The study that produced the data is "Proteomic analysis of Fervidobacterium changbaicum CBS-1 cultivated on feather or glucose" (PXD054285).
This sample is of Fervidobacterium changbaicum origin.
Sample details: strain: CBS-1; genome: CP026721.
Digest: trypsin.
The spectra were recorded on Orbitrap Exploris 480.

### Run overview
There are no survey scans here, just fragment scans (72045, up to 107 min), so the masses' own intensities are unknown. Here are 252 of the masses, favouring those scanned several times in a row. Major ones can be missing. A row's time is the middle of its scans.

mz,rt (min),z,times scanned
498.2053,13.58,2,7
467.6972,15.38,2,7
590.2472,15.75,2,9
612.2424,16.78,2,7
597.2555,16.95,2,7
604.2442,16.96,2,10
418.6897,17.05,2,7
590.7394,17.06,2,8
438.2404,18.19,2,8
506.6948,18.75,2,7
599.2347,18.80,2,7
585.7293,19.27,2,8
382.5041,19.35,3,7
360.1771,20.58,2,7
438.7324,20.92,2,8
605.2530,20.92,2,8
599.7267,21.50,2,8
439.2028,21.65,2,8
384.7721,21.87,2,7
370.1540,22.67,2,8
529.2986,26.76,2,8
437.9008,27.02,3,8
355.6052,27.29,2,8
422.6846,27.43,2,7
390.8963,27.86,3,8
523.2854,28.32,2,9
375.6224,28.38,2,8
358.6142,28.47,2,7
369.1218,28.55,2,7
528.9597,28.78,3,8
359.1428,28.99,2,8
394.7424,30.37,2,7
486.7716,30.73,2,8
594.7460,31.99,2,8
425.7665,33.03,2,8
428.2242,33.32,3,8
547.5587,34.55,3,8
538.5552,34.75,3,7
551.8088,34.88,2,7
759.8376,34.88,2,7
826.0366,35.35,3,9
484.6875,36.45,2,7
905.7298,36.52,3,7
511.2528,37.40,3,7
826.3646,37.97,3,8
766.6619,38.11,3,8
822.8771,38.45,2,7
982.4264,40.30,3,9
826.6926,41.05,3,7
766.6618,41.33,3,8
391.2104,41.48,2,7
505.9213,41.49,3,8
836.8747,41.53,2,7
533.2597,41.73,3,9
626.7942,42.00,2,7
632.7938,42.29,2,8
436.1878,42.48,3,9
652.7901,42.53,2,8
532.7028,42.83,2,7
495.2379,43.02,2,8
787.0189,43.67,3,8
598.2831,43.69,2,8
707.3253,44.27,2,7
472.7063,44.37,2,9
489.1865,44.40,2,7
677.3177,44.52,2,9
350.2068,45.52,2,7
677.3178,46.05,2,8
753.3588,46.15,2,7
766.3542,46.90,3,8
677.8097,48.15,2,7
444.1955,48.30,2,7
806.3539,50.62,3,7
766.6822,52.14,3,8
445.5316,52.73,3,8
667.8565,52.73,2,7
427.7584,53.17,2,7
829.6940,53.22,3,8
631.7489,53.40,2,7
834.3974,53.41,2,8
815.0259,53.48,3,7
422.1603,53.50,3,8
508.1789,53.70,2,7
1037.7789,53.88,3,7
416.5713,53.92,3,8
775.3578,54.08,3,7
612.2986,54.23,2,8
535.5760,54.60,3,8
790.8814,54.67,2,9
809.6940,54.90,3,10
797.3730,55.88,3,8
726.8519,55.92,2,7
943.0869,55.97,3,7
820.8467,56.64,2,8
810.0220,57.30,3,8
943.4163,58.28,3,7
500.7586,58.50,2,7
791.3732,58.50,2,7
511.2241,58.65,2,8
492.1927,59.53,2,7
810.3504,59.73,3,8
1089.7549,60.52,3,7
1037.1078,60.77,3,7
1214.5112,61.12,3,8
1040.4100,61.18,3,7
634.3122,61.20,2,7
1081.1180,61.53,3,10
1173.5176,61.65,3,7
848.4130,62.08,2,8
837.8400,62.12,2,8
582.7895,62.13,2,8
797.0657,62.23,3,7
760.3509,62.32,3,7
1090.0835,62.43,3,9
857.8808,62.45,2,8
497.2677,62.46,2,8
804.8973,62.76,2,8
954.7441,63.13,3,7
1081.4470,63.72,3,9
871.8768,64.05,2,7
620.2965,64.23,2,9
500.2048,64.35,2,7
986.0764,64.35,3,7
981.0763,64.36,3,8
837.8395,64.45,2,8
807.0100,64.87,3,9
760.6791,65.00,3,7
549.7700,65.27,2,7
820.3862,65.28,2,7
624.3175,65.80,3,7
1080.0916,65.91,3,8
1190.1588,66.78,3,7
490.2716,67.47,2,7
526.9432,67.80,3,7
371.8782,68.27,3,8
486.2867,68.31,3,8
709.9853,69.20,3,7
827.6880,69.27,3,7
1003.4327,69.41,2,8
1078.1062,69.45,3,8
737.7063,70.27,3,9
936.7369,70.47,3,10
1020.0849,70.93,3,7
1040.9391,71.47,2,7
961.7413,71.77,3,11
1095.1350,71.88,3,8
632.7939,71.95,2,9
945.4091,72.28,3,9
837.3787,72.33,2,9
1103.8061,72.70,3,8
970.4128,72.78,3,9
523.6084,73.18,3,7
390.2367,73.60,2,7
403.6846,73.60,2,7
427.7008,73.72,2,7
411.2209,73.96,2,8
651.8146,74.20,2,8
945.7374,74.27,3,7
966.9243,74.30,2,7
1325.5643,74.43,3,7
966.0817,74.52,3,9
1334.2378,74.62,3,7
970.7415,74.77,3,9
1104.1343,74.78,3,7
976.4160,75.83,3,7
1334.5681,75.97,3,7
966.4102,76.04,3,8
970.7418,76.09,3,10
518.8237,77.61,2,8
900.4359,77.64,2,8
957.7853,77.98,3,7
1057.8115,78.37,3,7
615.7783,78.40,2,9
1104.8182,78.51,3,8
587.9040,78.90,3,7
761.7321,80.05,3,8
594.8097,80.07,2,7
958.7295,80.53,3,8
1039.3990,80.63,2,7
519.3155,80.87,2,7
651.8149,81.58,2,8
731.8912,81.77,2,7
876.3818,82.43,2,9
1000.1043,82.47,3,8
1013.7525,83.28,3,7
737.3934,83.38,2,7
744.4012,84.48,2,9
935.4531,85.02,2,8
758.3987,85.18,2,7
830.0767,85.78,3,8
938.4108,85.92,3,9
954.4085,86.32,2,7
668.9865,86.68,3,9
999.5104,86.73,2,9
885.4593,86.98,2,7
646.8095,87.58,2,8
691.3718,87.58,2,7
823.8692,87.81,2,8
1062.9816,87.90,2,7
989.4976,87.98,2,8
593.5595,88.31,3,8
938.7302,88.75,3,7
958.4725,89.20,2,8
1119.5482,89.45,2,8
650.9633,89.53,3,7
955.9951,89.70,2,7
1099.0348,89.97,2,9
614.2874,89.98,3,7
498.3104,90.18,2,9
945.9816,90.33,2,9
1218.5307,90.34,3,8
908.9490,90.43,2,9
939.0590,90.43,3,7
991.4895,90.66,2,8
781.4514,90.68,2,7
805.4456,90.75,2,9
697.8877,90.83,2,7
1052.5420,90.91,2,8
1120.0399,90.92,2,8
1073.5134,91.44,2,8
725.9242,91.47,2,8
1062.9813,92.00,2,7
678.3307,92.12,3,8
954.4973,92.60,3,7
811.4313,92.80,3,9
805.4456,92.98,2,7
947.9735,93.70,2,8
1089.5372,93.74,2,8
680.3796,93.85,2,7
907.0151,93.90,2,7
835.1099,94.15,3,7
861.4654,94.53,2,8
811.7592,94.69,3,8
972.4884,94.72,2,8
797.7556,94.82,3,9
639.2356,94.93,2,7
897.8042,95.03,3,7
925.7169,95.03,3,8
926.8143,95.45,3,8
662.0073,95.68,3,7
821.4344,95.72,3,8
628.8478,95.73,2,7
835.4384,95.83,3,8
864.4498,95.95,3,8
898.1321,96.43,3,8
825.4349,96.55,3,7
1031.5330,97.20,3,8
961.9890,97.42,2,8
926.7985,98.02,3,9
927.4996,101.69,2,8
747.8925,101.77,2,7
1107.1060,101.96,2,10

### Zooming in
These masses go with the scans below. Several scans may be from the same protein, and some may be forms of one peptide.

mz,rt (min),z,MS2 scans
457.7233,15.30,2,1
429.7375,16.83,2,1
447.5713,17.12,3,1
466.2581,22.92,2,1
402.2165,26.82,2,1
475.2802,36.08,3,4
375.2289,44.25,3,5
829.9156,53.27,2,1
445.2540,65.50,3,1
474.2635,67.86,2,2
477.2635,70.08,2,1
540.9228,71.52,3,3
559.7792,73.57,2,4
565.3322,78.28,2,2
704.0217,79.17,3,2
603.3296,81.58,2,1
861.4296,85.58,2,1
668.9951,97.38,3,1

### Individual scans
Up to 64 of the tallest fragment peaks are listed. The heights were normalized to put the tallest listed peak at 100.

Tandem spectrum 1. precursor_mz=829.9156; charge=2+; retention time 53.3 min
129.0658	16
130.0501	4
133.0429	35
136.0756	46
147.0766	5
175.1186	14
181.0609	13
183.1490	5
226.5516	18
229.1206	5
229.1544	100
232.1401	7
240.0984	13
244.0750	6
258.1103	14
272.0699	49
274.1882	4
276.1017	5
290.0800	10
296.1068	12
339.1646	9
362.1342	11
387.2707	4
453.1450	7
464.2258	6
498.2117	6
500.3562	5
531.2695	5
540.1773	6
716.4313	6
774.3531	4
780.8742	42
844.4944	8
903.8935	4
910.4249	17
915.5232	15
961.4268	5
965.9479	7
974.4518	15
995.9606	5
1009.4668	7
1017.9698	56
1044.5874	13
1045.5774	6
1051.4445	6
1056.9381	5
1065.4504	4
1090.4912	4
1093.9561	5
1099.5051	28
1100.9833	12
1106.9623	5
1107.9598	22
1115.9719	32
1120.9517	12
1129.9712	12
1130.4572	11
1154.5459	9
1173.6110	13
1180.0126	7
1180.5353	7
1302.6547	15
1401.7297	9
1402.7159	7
Rank 1: EQVEEEAQTDIIVR (leaning, 70%); or EQVEEEAQTDLIVR (doubtful, 25%)
Assigned peaks for the first candidate: 1302.6547 (y(11)) | 915.5232 (y(8)) | 175.1186 (y(1)) | 258.1103 (b(2)) | 1173.6110 (y(10)) | 240.0984 (b(2)-H2O) | 1044.5874 (y(9)) | 339.1646 (b(3)-H2O) | 1401.7297 (y(12)) | 844.4944 (y(7)) | 716.4313 (y(6)) | 500.3562 (y(4)) | 387.2707 (y(3)) | 274.1882 (y(2))

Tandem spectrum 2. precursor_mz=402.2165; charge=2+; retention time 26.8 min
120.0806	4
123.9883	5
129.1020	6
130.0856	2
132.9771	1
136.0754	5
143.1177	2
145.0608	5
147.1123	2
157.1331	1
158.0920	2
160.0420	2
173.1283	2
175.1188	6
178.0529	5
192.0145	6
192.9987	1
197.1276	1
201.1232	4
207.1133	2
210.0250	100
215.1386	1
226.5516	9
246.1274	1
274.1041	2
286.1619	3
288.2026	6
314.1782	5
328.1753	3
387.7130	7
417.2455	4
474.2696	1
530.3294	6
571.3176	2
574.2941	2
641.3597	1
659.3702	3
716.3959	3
Rank 1: SGEIEIR (confident, 99%)
Assigned peaks: 175.1188 (y(1)) | 288.2026 (y(2)) | 530.3294 (y(4)) | 145.0608 (b(2)) | 417.2455 (y(3)) | 716.3959 (y(6)) | 659.3702 (y(5)) | 274.1041 (b(3)) | 158.0920 (y(1)-NH3) | 641.3597 (y(5)-H2O)

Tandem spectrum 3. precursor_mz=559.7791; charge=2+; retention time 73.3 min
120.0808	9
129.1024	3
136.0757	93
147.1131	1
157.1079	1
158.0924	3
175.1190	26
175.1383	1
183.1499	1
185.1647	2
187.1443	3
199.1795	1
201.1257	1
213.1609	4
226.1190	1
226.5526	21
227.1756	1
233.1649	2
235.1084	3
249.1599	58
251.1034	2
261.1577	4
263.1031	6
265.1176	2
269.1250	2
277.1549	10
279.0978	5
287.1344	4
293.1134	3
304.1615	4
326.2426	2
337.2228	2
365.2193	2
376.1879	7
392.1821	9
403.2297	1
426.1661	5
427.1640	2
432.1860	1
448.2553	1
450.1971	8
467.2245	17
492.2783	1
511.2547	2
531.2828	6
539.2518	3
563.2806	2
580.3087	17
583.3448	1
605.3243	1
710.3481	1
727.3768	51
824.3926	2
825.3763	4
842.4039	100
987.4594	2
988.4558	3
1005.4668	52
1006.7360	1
Rank 1: IYDFLYER (confident, 99%)
Assigned peaks: 842.4039 (y(6)) | 136.0757 (Imm-Y) | 249.1599 (a(2)) | 1005.4668 (y(7)) | 727.3768 (y(5)) | 175.1190 (y(1)) | 467.2245 (y(3)) | 580.3087 (y(4)) | 277.1549 (b(2)) | 392.1821 (b(3)) | 120.0808 (Imm-F) | 450.1971 (y(3)-NH3) | 376.1879 (internal DFL) | 263.1031 (internal DF) | 279.0978 (internal YD) | 426.1661 (internal YDF) | 304.1615 (y(2)) | 825.3763 (y(6)-NH3) | 287.1344 (y(2)-NH3) | 261.1577 (internal FL) | 235.1084 (internal DF-CO) | 539.2518 (b(4)) | 293.1134 (internal YE) | 158.0924 (y(1)-NH3) | 988.4558 (y(7)-H2O isotope) | 511.2547 (a(4)) | 251.1034 (internal YD-CO) | 987.4594 (y(7)-H2O) | 233.1649 (internal FL-CO) | 563.2806 (y(4)-NH3) | 265.1176 (internal YE-CO) | 824.3926 (y(6)-H2O) | 157.1079 (y(1)-H2O) | 710.3481 (y(5)-NH3)

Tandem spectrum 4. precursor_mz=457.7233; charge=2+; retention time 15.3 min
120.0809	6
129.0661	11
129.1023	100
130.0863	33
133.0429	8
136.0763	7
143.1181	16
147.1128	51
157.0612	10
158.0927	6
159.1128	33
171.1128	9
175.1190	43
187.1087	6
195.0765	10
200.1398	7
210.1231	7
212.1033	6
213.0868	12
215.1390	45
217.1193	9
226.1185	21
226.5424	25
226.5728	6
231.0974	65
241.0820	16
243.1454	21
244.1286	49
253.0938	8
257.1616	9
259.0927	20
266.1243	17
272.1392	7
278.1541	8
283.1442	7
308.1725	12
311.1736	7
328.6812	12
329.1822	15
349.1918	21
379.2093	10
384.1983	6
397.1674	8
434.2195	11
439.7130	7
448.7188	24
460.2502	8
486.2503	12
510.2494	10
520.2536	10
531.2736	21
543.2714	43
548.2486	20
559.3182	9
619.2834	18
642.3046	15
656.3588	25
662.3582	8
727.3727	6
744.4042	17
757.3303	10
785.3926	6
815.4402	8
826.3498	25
Rank 1: EELGHAMK (confident, 99%)
Assigned peaks: 129.1023 (y(1)-H2O) | 231.0974 (a(2)) | 147.1128 (y(1)) | 543.2714 (y(5)) | 130.0863 (y(1)-NH3) | 656.3588 (y(6)) | 448.7188 (prec-H2O²⁺) | 349.1918 (y(3)) | 548.2486 (b(5)-H2O) | 259.0927 (b(2)) | 619.2834 (b(6)-H2O) | 266.1243 (internal GHA) | 241.0820 (b(2)-H2O) | 328.6812 (y(6)²⁺) | 308.1725 (internal LGH) | 486.2503 (y(4)) | 379.2093 (internal LGHA) | 278.1541 (y(2)) | 397.1674 (internal GHAM) | 272.1392 (y(5)²⁺) | 785.3926 (y(7)) | 384.1983 (y(7)-H2O²⁺)

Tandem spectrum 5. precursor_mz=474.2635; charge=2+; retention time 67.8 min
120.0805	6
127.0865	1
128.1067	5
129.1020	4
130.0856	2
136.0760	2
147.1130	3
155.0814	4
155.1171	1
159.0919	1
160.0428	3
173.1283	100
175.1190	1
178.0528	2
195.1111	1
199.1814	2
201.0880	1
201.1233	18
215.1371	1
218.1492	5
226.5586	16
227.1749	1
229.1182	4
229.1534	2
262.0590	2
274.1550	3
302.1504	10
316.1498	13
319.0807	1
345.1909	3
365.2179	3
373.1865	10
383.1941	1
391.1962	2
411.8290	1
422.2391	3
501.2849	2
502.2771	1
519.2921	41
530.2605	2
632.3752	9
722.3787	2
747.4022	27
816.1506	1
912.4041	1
Rank 1: SIDLPGFAK (confident, 99%)
Assigned peaks: 173.1283 (a(2)) | 519.2921 (y(5)) | 747.4022 (y(7)) | 201.1233 (b(2)) | 316.1498 (b(3)) | 302.1504 (internal PGF) | 373.1865 (internal PGFA) | 632.3752 (y(6)) | 120.0805 (Imm-F) | 218.1492 (y(2)) | 155.0814 (internal PG) | 229.1182 (internal ID) | 129.1020 (y(1)-H2O) | 365.2179 (y(3)) | 147.1130 (y(1)) | 422.2391 (y(4)) | 130.0856 (y(1)-NH3) | 383.1941 (internal DLPG) | 127.0865 (internal PG-CO)

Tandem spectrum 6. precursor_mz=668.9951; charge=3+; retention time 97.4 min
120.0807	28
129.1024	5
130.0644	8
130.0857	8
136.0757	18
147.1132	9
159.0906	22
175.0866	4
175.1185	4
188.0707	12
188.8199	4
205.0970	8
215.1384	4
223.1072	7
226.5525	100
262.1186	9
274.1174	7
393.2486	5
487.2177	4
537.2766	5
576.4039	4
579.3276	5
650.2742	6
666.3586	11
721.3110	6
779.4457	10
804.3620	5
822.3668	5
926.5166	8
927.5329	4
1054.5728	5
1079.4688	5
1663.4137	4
Rank 1: KENDYATEQFLSWFVK (confident, 99%)
Assigned peaks: 120.0807 (Imm-F) | 159.0906 (Imm-W) | 136.0757 (Imm-Y) | 666.3586 (y(5)) | 779.4457 (y(6)) | 147.1132 (y(1)) | 130.0857 (y(1)-NH3) | 926.5166 (y(7)) | 274.1174 (internal SW) | 721.3110 (b(6)) | 650.2742 (b(5)) | 393.2486 (y(3)) | 1079.4688 (b(9)) | 804.3620 (b(7)-H2O) | 822.3668 (b(7)) | 129.1024 (y(1)-H2O) | 1054.5728 (y(8)) | 579.3276 (y(4)) | 487.2177 (b(4))

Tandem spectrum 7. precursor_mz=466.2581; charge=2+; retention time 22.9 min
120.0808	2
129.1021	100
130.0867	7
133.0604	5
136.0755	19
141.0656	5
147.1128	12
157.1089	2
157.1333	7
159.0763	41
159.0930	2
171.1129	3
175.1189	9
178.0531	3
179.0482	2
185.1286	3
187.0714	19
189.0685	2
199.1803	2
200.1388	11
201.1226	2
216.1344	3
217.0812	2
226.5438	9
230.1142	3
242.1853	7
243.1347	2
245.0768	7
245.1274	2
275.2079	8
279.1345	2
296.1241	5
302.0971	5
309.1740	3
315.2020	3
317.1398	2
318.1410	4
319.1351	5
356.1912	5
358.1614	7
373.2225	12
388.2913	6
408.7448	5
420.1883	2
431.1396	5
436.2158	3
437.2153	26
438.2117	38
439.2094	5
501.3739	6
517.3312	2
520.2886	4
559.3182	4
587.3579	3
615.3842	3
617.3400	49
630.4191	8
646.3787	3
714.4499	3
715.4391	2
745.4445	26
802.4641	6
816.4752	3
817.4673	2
Rank 1: DADEILKK (confident, 99%)
Assigned peaks: 129.1021 (y(1)-H2O) | 159.0763 (a(2)) | 745.4445 (y(6)) | 187.0714 (b(2)) | 147.1128 (y(1)) | 373.2225 (y(6)²⁺) | 275.2079 (y(2)) | 630.4191 (y(5)) | 358.1614 (internal DEI) | 130.0867 (y(1)-NH3) | 501.3739 (y(4)) | 388.2913 (y(3)) | 431.1396 (b(4)) | 408.7448 (y(7)²⁺) | 302.0971 (b(3)) | 816.4752 (y(7))

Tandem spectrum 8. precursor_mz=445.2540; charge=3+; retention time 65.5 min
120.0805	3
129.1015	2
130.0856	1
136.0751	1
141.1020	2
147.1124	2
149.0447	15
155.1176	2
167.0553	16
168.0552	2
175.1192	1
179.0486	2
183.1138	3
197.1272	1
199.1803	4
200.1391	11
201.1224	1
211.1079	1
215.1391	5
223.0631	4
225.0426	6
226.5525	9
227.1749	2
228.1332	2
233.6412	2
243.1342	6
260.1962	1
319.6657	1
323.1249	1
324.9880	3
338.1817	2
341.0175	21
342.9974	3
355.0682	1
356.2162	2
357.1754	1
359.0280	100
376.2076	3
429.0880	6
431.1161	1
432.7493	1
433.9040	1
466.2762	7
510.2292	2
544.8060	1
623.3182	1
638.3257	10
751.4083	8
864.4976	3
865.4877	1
Rank 1: NIELLLGDYRK (confident, 99%)
Assigned peaks: 200.1391 (a(2)) | 638.3257 (y(5)) | 751.4083 (y(6)) | 466.2762 (y(3)) | 864.4976 (y(7)) | 376.2076 (y(6)²⁺) | 233.6412 (y(3)²⁺) | 129.1015 (y(1)-H2O) | 228.1332 (b(2)) | 147.1124 (y(1)) | 136.0751 (Imm-Y) | 319.6657 (y(5)²⁺) | 211.1079 (b(2)-NH3) | 357.1754 (b(3)) | 432.7493 (y(7)²⁺) | 544.8060 (y(9)-H2O²⁺) | 130.0856 (y(1)-NH3)

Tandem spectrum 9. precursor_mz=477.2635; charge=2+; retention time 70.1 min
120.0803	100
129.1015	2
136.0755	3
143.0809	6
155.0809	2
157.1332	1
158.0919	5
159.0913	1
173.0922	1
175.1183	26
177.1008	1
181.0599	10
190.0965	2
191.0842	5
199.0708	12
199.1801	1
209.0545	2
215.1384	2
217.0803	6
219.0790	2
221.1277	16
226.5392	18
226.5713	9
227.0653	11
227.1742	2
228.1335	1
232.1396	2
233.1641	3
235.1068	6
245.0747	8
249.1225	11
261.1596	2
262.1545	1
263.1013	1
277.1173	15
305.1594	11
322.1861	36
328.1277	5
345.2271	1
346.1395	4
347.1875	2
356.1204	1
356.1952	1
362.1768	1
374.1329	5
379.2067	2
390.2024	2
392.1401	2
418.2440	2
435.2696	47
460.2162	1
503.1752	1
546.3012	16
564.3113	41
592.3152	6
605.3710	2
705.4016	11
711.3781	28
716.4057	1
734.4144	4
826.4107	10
Rank 1: TFLNVGFR (tentative, 60%)
Assigned peaks: 120.0803 (Imm-F) | 322.1861 (y(2)) | 175.1183 (y(1)) | 221.1277 (a(2)) | 705.4016 (y(6)) | 249.1225 (b(2)) | 305.1594 (y(2)-NH3) | 592.3152 (y(5)) | 158.0919 (y(1)-NH3) | 233.1641 (internal FL-CO) | 379.2067 (y(3)) | 261.1596 (internal FL) | 362.1768 (y(3)-NH3) | 228.1335 (internal LN)
Another precursor seems to contribute: EDFEIFR/2 at m/z 478.23, with 245.0747 (b(2)) | 435.2696 (y(3)) | 564.3113 (y(4)) | 711.3781 (y(5)) | 826.4107 (y(6))

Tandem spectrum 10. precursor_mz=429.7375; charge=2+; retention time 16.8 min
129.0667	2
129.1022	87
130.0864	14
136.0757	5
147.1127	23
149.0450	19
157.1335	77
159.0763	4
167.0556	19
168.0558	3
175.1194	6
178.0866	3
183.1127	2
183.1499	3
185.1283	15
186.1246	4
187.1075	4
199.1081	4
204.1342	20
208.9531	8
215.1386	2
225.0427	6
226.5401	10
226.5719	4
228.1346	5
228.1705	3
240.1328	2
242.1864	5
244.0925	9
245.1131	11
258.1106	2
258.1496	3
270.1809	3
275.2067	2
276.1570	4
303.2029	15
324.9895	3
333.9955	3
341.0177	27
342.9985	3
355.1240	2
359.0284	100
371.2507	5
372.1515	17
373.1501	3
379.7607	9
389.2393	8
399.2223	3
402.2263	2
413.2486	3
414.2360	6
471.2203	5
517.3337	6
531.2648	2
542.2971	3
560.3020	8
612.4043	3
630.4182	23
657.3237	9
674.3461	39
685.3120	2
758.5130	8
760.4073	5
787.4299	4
Rank 1: ALNEQVGK (confident, 99%)
Assigned peaks: 129.1022 (y(1)-H2O) | 157.1335 (a(2)) | 674.3461 (y(6)) | 147.1127 (y(1)) | 204.1342 (y(2)) | 372.1515 (internal NEQ) | 185.1283 (b(2)) | 303.2029 (y(3)) | 130.0864 (y(1)-NH3) | 657.3237 (y(6)-NH3) | 560.3020 (y(5)) | 414.2360 (y(4)-NH3) | 471.2203 (internal NEQV) | 187.1075 (y(2)-NH3) | 787.4299 (y(7)) | 186.1246 (y(2)-H2O) | 542.2971 (y(5)-H2O) | 413.2486 (y(4)-H2O)

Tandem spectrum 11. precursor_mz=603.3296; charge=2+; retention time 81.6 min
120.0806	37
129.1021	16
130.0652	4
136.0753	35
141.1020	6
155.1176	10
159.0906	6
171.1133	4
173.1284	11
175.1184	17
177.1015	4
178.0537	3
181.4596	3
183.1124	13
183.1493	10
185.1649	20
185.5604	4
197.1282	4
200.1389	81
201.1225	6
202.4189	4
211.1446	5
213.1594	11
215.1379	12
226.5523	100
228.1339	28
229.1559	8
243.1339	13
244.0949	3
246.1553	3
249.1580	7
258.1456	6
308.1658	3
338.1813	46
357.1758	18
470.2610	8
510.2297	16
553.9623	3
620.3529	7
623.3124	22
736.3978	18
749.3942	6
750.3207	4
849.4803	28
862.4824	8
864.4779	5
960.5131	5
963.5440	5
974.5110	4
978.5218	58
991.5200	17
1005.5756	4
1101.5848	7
Relative to scan 8, this peptide measures about 128.10 Da lighter. Shared peaks include scan 8's b(2) and b(3). Moved by the same mass: that scan's y(3) to 338.1813 (y(2) here), y(5) to 510.2297 (y(4) here), y(6) to 623.3124 (y(5) here), y(7) to 736.3978 (y(6) here).
Rank 1: NIELLLGDYR (confident, 99%)
Assigned peaks: 200.1389 (a(2)) | 978.5218 (y(8)) | 338.1813 (y(2)) | 136.0753 (Imm-Y) | 228.1339 (b(2)) | 849.4803 (y(7)) | 623.3124 (y(5)) | 357.1758 (b(3)) | 736.3978 (y(6)) | 175.1184 (y(1)) | 510.2297 (y(4)) | 243.1339 (internal IE) | 215.1379 (internal IE-CO) | 470.2610 (b(4)) | 960.5131 (y(8)-H2O) | 171.1133 (internal LG)

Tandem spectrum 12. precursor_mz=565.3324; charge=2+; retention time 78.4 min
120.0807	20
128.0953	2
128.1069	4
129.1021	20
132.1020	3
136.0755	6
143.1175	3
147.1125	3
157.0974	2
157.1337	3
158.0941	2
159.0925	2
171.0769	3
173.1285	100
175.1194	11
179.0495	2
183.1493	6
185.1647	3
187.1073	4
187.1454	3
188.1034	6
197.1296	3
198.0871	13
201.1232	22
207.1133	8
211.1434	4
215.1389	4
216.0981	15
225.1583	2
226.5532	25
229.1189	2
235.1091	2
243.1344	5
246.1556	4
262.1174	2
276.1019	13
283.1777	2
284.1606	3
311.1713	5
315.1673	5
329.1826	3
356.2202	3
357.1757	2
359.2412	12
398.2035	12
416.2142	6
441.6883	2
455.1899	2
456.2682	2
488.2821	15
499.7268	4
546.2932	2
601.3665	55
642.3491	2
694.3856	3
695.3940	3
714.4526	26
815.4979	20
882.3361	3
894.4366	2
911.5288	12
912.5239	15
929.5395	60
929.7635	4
Rank 1: SINTILELAR (confident, 99%)
Assigned peaks: 173.1285 (a(2)) | 929.5395 (y(8)) | 601.3665 (y(5)) | 714.4526 (y(6)) | 201.1232 (b(2)) | 815.4979 (y(7)) | 912.5239 (y(8)-NH3) | 216.0981 (internal NT) | 488.2821 (y(4)) | 198.0871 (internal NT-H2O) | 911.5288 (y(8)-H2O) | 398.2035 (b(4)-H2O) | 359.2412 (y(3)) | 175.1194 (y(1)) | 416.2142 (b(4)) | 188.1034 (internal NT-CO) | 243.1344 (internal LE) | 311.1713 (internal INT-H2O) | 315.1673 (b(3)) | 215.1389 (internal TI) | 246.1556 (y(2)) | 329.1826 (internal INT) | 197.1296 (internal TI-H2O) | 356.2202 (internal ILE) | 187.1454 (internal TI-CO) | 456.2682 (y(8)-H2O²⁺) | 158.0941 (y(1)-NH3)

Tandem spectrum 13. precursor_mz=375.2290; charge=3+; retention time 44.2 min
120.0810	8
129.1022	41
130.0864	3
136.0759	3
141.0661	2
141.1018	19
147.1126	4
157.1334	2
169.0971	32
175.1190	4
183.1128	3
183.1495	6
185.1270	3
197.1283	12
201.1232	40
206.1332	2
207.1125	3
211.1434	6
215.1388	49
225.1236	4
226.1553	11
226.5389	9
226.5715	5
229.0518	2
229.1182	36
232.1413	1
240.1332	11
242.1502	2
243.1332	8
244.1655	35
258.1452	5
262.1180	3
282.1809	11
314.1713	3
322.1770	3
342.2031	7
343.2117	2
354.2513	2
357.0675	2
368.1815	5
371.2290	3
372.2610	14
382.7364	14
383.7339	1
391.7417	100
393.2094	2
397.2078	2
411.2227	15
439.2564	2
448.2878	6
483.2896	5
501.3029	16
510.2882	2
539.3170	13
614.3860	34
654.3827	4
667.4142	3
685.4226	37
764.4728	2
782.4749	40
Rank 1: VELPALEKPK (confident, 99%)
Assigned peaks: 391.7417 (y(7)²⁺) | 215.1388 (internal EL-CO) | 129.1022 (y(1)-H2O) | 201.1232 (a(2)) | 782.4749 (y(7)) | 685.4226 (y(6)) | 229.1182 (b(2)) | 244.1655 (y(2)) | 614.3860 (y(5)) | 169.0971 (internal PA) | 141.1018 (internal PA-CO) | 501.3029 (y(4)) | 411.2227 (internal ELPA) | 382.7364 (y(7)-H2O²⁺) | 372.2610 (y(3)) | 539.3170 (internal PALEK) | 226.1553 (y(2)-H2O) | 240.1332 (internal EK-H2O) | 282.1809 (internal LPA) | 243.1332 (internal EL) | 342.2031 (b(3)) | 448.2878 (y(8)²⁺) | 211.1434 (internal LP) | 183.1495 (internal LP-CO) | 258.1452 (internal EK) | 483.2896 (y(4)-H2O) | 147.1126 (y(1)) | 225.1236 (internal EL-H2O) | 185.1270 (internal AL) | 314.1713 (internal ALE) | 371.2290 (internal LEK) | 667.4142 (y(6)-H2O) | 130.0864 (y(1)-NH3) | 764.4728 (y(7)-H2O) | 354.2513 (y(3)-H2O) | 510.2882 (b(5)) | 242.1502 (y(4)-H2O²⁺) | 343.2117 (y(6)²⁺) | 439.2564 (b(4)) | 157.1334 (internal AL-CO)

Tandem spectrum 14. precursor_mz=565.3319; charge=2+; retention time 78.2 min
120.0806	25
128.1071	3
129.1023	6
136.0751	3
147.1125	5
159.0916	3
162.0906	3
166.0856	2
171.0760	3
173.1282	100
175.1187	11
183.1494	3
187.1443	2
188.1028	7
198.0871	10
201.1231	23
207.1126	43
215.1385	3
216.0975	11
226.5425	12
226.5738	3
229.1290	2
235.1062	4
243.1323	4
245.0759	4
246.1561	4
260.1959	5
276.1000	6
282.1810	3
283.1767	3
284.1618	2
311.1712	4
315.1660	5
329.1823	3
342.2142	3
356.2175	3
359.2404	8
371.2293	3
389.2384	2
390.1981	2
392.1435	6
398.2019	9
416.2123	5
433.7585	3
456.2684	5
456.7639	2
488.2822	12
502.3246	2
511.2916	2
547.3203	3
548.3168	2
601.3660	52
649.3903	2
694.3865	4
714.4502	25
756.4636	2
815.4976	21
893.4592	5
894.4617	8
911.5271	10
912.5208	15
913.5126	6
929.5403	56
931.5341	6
The same precursor as scan 12 and at about the same time. The peaks in common include that scan's y(1), y(2), y(3), y(4), y(5), y(6), y(7) and y(8).
Rank 1: SINTILELAR (confident, 99%)
Assigned peaks: 173.1282 (a(2)) | 929.5403 (y(8)) | 601.3660 (y(5)) | 714.4502 (y(6)) | 201.1231 (b(2)) | 815.4976 (y(7)) | 912.5208 (y(8)-NH3) | 488.2822 (y(4)) | 175.1187 (y(1)) | 216.0975 (internal NT) | 198.0871 (internal NT-H2O) | 911.5271 (y(8)-H2O) | 398.2019 (b(4)-H2O) | 359.2404 (y(3)) | 188.1028 (internal NT-CO) | 416.2123 (b(4)) | 315.1660 (b(3)) | 456.2684 (y(8)-H2O²⁺) | 243.1323 (internal LE) | 311.1712 (internal INT-H2O) | 246.1561 (y(2)) | 215.1385 (internal TI) | 329.1823 (internal INT) | 342.2142 (y(3)-NH3) | 356.2175 (internal ILE) | 511.2916 (b(5)-H2O) | 456.7639 (y(8)-NH3²⁺) | 187.1443 (internal TI-CO) | 229.1290 (y(2)-NH3)

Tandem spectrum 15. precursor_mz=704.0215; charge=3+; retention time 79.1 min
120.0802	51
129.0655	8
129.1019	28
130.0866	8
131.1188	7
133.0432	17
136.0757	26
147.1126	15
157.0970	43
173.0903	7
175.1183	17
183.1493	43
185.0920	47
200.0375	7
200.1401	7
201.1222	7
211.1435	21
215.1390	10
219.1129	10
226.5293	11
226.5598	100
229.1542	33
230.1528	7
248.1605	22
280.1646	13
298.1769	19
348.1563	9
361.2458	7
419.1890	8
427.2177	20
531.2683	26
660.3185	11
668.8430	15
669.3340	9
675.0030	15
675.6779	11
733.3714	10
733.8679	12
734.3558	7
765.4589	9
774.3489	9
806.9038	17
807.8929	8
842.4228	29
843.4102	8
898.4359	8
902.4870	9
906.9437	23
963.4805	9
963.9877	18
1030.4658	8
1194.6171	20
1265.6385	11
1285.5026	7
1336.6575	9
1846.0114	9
Rank 1: SPLEAFEAAYEHEKFITK (confident, 99%)
Assigned peaks: 120.0802 (Imm-F) | 185.0920 (b(2)) | 157.0970 (a(2)) | 183.1493 (internal PL-CO) | 842.4228 (y(14)²⁺) | 129.1019 (y(1)-H2O) | 136.0757 (Imm-Y) | 906.9437 (y(15)²⁺) | 248.1605 (y(2)) | 211.1435 (internal PL) | 1194.6171 (y(9)) | 427.2177 (b(4)) | 298.1769 (b(3)) | 963.9877 (y(16)²⁺ isotope) | 806.9038 (y(13)²⁺) | 668.8430 (y(11)²⁺) | 147.1126 (y(1)) | 280.1646 (b(3)-H2O) | 733.8679 (y(12)²⁺ isotope) | 1265.6385 (y(10)) | 215.1390 (internal IT) | 219.1129 (internal AF) | 733.3714 (y(12)²⁺) | 348.1563 (internal EAF) | 963.4805 (y(16)²⁺) | 765.4589 (y(6)) | 130.0866 (y(1)-NH3) | 898.4359 (b(9)-H2O) | 419.1890 (internal AFEA) | 230.1528 (y(2)-H2O) | 361.2458 (y(3))

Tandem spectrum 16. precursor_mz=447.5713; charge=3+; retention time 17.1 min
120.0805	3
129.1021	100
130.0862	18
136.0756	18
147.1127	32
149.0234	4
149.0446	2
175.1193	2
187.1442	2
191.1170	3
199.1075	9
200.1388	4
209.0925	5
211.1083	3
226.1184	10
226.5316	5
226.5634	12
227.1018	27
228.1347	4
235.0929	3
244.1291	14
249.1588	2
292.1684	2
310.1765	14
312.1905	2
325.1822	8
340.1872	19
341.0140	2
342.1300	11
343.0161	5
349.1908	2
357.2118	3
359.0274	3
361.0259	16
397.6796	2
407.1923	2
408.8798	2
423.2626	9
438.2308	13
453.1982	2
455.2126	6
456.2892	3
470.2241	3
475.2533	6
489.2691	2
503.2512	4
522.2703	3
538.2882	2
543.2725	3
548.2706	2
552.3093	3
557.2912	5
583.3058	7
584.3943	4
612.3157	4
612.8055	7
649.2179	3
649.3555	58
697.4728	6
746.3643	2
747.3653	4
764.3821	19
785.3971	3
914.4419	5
Compared with scan 4, the neutral mass is about 426.26 Da heavier. Recurring here: that scan's y(1), y(3), y(5) and y(7).
Rank 1: VQAKEELGHAMK (confident, 99%)
Assigned peaks: 129.1021 (y(1)-H2O) | 147.1127 (y(1)) | 130.0862 (y(1)-NH3) | 612.8055 (y(11)-NH3²⁺) | 914.4419 (y(8)) | 557.2912 (y(10)²⁺) | 228.1347 (b(2)) | 200.1388 (a(2)) | 612.3157 (y(11)-H2O²⁺) | 543.2725 (y(5)) | 785.3971 (y(7)) | 211.1083 (b(2)-NH3) | 349.1908 (y(3))
Another precursor seems to contribute: KDPELYK/2 at m/z 446.74, with 244.1291 (b(2)) | 310.1765 (y(2)) | 423.2626 (y(3)) | 470.2241 (b(4)) | 583.3058 (b(5)) | 649.3555 (y(5)) | 764.3821 (y(6))

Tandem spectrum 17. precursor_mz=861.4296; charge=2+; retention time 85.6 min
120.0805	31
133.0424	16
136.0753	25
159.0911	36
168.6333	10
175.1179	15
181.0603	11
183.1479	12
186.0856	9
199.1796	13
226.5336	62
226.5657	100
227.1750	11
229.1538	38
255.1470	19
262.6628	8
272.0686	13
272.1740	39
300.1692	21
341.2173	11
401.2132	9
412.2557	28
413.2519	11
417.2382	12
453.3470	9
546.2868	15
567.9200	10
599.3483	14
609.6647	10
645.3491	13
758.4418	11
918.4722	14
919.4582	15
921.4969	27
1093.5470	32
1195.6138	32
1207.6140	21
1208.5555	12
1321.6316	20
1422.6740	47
Rank 1: WLTNNGDYLVELER (confident, 99%)
Assigned peaks: 1422.6740 (y(12)) | 272.1740 (a(2)) | 159.0911 (Imm-W) | 1093.5470 (y(9)) | 921.4969 (y(7)) | 136.0753 (Imm-Y) | 300.1692 (b(2)) | 1321.6316 (y(11)) | 175.1179 (y(1)) | 546.2868 (y(4)) | 645.3491 (y(5)) | 417.2382 (y(3)) | 758.4418 (y(6)) | 401.2132 (b(3))

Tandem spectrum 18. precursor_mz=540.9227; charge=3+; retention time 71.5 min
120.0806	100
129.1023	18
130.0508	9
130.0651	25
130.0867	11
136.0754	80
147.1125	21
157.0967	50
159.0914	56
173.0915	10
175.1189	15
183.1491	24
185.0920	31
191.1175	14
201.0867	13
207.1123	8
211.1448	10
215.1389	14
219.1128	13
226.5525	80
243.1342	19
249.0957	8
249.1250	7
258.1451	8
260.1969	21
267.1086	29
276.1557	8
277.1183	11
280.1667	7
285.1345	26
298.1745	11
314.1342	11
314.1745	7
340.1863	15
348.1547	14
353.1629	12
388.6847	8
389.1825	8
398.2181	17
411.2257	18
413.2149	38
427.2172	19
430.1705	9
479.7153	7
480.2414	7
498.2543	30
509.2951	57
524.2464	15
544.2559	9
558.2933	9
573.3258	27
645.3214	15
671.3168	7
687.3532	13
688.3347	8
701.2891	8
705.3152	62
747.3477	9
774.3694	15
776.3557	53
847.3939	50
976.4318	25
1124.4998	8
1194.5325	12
Against scan 15, the neutral mass is about 489.30 Da lighter. Recurring here: scan 15's b(2), b(3), b(4) and y(1). Shifted by that mass: scan 15's y(6) to 276.1557 (y(2) here), y(9) to 705.3152 (y(5) here), y(10) to 776.3557 (y(6) here).
Rank 1: SPLEAFEAAYEHEK (confident, 99%)
Assigned peaks: 120.0806 (Imm-F) | 136.0754 (Imm-Y) | 705.3152 (y(5)) | 776.3557 (y(6)) | 157.0967 (a(2)) | 847.3939 (y(7)) | 413.2149 (y(3)) | 185.0920 (b(2)) | 498.2543 (b(5)) | 267.1086 (internal EH) | 976.4318 (y(8)) | 183.1491 (internal PL-CO) | 147.1125 (y(1)) | 243.1342 (internal LE) | 427.2172 (b(4)) | 411.2257 (internal PLEA) | 129.1023 (y(1)-H2O) | 774.3694 (b(7)) | 645.3214 (b(6)) | 524.2464 (y(4)-H2O) | 340.1863 (internal PLE) | 191.1175 (internal AF-CO) | 348.1547 (internal EAF) | 215.1389 (internal LE-CO) | 201.0867 (internal EA) | 219.1128 (internal AF) | 353.1629 (y(5)²⁺) | 1194.5325 (y(10)) | 277.1183 (internal FE) | 298.1745 (b(3)) | 130.0867 (y(1)-NH3) | 211.1448 (internal PL) | 173.0915 (internal EA-CO) | 430.1705 (internal YEH) | 558.2933 (internal PLEAF) | 276.1557 (y(2)) | 207.1123 (y(3)²⁺) | 258.1451 (y(2)-H2O) | 249.0957 (internal EH-H2O) | 388.6847 (y(6)²⁺) | 480.2414 (b(5)-H2O) | 479.7153 (y(8)-H2O²⁺) | 280.1667 (b(3)-H2O) | 249.1250 (internal FE-CO)

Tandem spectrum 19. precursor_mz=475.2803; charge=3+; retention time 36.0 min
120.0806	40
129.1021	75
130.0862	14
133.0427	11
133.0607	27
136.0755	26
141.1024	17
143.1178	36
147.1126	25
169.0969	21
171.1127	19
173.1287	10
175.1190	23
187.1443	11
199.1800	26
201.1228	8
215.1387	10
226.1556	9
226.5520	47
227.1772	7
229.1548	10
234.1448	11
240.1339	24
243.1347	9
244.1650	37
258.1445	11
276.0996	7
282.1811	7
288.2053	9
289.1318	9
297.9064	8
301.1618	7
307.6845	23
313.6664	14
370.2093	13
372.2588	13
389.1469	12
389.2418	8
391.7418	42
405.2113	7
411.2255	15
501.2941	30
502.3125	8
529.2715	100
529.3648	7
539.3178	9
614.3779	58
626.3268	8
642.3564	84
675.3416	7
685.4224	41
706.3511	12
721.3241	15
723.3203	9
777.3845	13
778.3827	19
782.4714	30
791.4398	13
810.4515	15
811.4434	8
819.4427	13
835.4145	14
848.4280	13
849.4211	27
Compared with scan 13, the neutral mass is about 300.15 Da heavier. The peaks in common include that scan's y(1), y(2), y(3), y(5), y(6), y(7) and y(7)²⁺. Shifted by that mass: scan 13's b(2) to 529.2715 (b(5) here), b(3) to 642.3564 (b(6) here), b(5) to 810.4515 (b(8) here).
Rank 1: GSRVELPALEKPK (confident, 99%)
Assigned peaks: 529.2715 (b(5)) | 642.3564 (b(6)) | 129.1021 (y(1)-H2O) | 614.3779 (y(5)) | 391.7418 (y(7)²⁺) | 685.4224 (y(6)) | 244.1650 (y(2)) | 782.4714 (y(7)) | 147.1126 (y(1)) | 810.4515 (b(8)) | 411.2255 (internal ELPA) | 130.0862 (y(1)-NH3) | 372.2588 (y(3)) | 370.2093 (b(7)²⁺) | 539.3178 (internal PALEK) | 226.1556 (y(2)-H2O) | 282.1811 (internal LPA) | 301.1618 (b(3))

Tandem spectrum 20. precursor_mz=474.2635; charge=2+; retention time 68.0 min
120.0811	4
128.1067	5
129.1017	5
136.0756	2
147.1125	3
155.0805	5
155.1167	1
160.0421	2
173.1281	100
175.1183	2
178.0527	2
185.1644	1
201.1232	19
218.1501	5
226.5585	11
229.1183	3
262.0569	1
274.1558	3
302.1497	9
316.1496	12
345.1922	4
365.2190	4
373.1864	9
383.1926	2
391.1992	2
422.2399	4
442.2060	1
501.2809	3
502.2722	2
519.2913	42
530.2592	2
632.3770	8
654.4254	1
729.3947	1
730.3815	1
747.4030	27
Same precursor as scan 5 and at about the same time. Recurring here: that scan's b(3), y(1), y(2), y(3), y(4), y(5), y(6) and y(7).
Rank 1: SIDLPGFAK (confident, 99%)
Assigned peaks: 173.1281 (a(2)) | 519.2913 (y(5)) | 747.4030 (y(7)) | 201.1232 (b(2)) | 316.1496 (b(3)) | 302.1497 (internal PGF) | 373.1864 (internal PGFA) | 632.3770 (y(6)) | 129.1017 (y(1)-H2O) | 218.1501 (y(2)) | 155.0805 (internal PG) | 365.2190 (y(3)) | 120.0811 (Imm-F) | 422.2399 (y(4)) | 229.1183 (internal ID) | 147.1125 (y(1)) | 383.1926 (internal DLPG) | 730.3815 (b(7)) | 729.3947 (y(7)-H2O)

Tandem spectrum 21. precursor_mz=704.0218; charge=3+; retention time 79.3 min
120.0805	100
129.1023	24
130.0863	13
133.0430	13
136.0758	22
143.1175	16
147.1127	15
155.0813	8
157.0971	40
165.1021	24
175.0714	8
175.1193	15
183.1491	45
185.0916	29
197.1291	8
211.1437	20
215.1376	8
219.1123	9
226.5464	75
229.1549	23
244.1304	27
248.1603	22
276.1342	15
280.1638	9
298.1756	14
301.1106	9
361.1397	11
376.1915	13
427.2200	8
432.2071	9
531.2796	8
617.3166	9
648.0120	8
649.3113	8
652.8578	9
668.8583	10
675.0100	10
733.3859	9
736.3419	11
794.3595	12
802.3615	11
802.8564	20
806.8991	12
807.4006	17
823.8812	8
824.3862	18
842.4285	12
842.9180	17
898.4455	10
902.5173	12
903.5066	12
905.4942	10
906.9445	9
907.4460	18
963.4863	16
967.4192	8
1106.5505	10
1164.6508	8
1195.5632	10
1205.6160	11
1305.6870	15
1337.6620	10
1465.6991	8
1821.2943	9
The same precursor as scan 15 and at about the same time. Shared peaks include scan 15's b(4), y(1), y(2), y(11)²⁺, y(13)²⁺, y(14)²⁺, y(15)²⁺ and y(16)²⁺.
Rank 1: SPLEAFEAAYEHEKFITK (fairly confident, 90%)
Assigned peaks: 120.0805 (Imm-F) | 157.0971 (a(2)) | 185.0916 (b(2)) | 129.1023 (y(1)-H2O) | 136.0758 (Imm-Y) | 248.1603 (y(2)) | 907.4460 (y(15)²⁺ isotope) | 807.4006 (y(13)²⁺ isotope) | 963.4863 (y(16)²⁺) | 147.1127 (y(1)) | 298.1756 (b(3)) | 130.0863 (y(1)-NH3) | 842.4285 (y(14)²⁺) | 902.5173 (y(7)) | 806.8991 (y(13)²⁺) | 668.8583 (y(11)²⁺) | 898.4455 (b(9)-H2O) | 675.0100 (y(17)³⁺) | 280.1638 (b(3)-H2O) | 906.9445 (y(15)²⁺) | 427.2200 (b(4))

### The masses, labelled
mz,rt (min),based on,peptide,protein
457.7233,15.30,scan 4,EELGHAMK,Ferritin (A0ABX5QQD8)
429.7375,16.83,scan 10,ALNEQVGK,Ferritin (A0ABX5QQD8)
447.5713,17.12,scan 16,VQAKEELGHAMK,Ferritin (A0ABX5QQD8)
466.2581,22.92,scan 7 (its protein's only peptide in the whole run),DADEILKK,livG (rests on one peptide)
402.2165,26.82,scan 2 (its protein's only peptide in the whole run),SGEIEIR,DUF1385 domain-containing protein (A0ABX5QPE8) (rests on one peptide)
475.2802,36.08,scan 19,GSRVELPALEKPK,Ferritin (A0ABX5QQD8)
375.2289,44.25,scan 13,VELPALEKPK,Ferritin (A0ABX5QQD8)
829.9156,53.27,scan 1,EQVEEEAQTDIIVR (I or L uncertain),Ferritin (A0ABX5QQD8)
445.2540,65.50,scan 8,NIELLLGDYRK,MATE family efflux transporter (A0ABX5QTZ3)
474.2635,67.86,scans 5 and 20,SIDLPGFAK,Ferritin (A0ABX5QQD8)
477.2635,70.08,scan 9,TFLNVGFR (uncertain),"MATE family efflux transporter (A0ABX5QTZ3), if the peptide is right"
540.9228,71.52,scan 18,SPLEAFEAAYEHEK,Ferritin (A0ABX5QQD8)
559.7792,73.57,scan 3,IYDFLYER,Ferritin (A0ABX5QQD8)
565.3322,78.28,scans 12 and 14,SINTILELAR,Ferritin (A0ABX5QQD8)
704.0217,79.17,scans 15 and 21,SPLEAFEAAYEHEKFITK,Ferritin (A0ABX5QQD8)
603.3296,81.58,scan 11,NIELLLGDYR,MATE family efflux transporter (A0ABX5QTZ3)
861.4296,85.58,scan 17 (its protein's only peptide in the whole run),WLTNNGDYLVELER,DegT/DnrJ/EryC1/StrS family aminotransferase (A0AAE6CEB6) (rests on one peptide)
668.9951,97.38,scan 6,KENDYATEQFLSWFVK,Ferritin (A0ABX5QQD8)

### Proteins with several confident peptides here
- Scans 1, 3, 4, 5, 6, 10, 12, 13, 14, 15, 16, 18, 19, 20 and 21: 12 peptides of Ferritin (CBS1_02215, A0ABX5QQD8). These scans cover residues 8-15, 32-40, 44-76 and 81-138 of its 161 residues.
- Scans 8 and 11: 2 peptides of MATE family efflux transporter (CBS1_09495, A0ABX5QTZ3). These scans cover residues 8-18 of its 462 residues. Scan 9 may belong here too.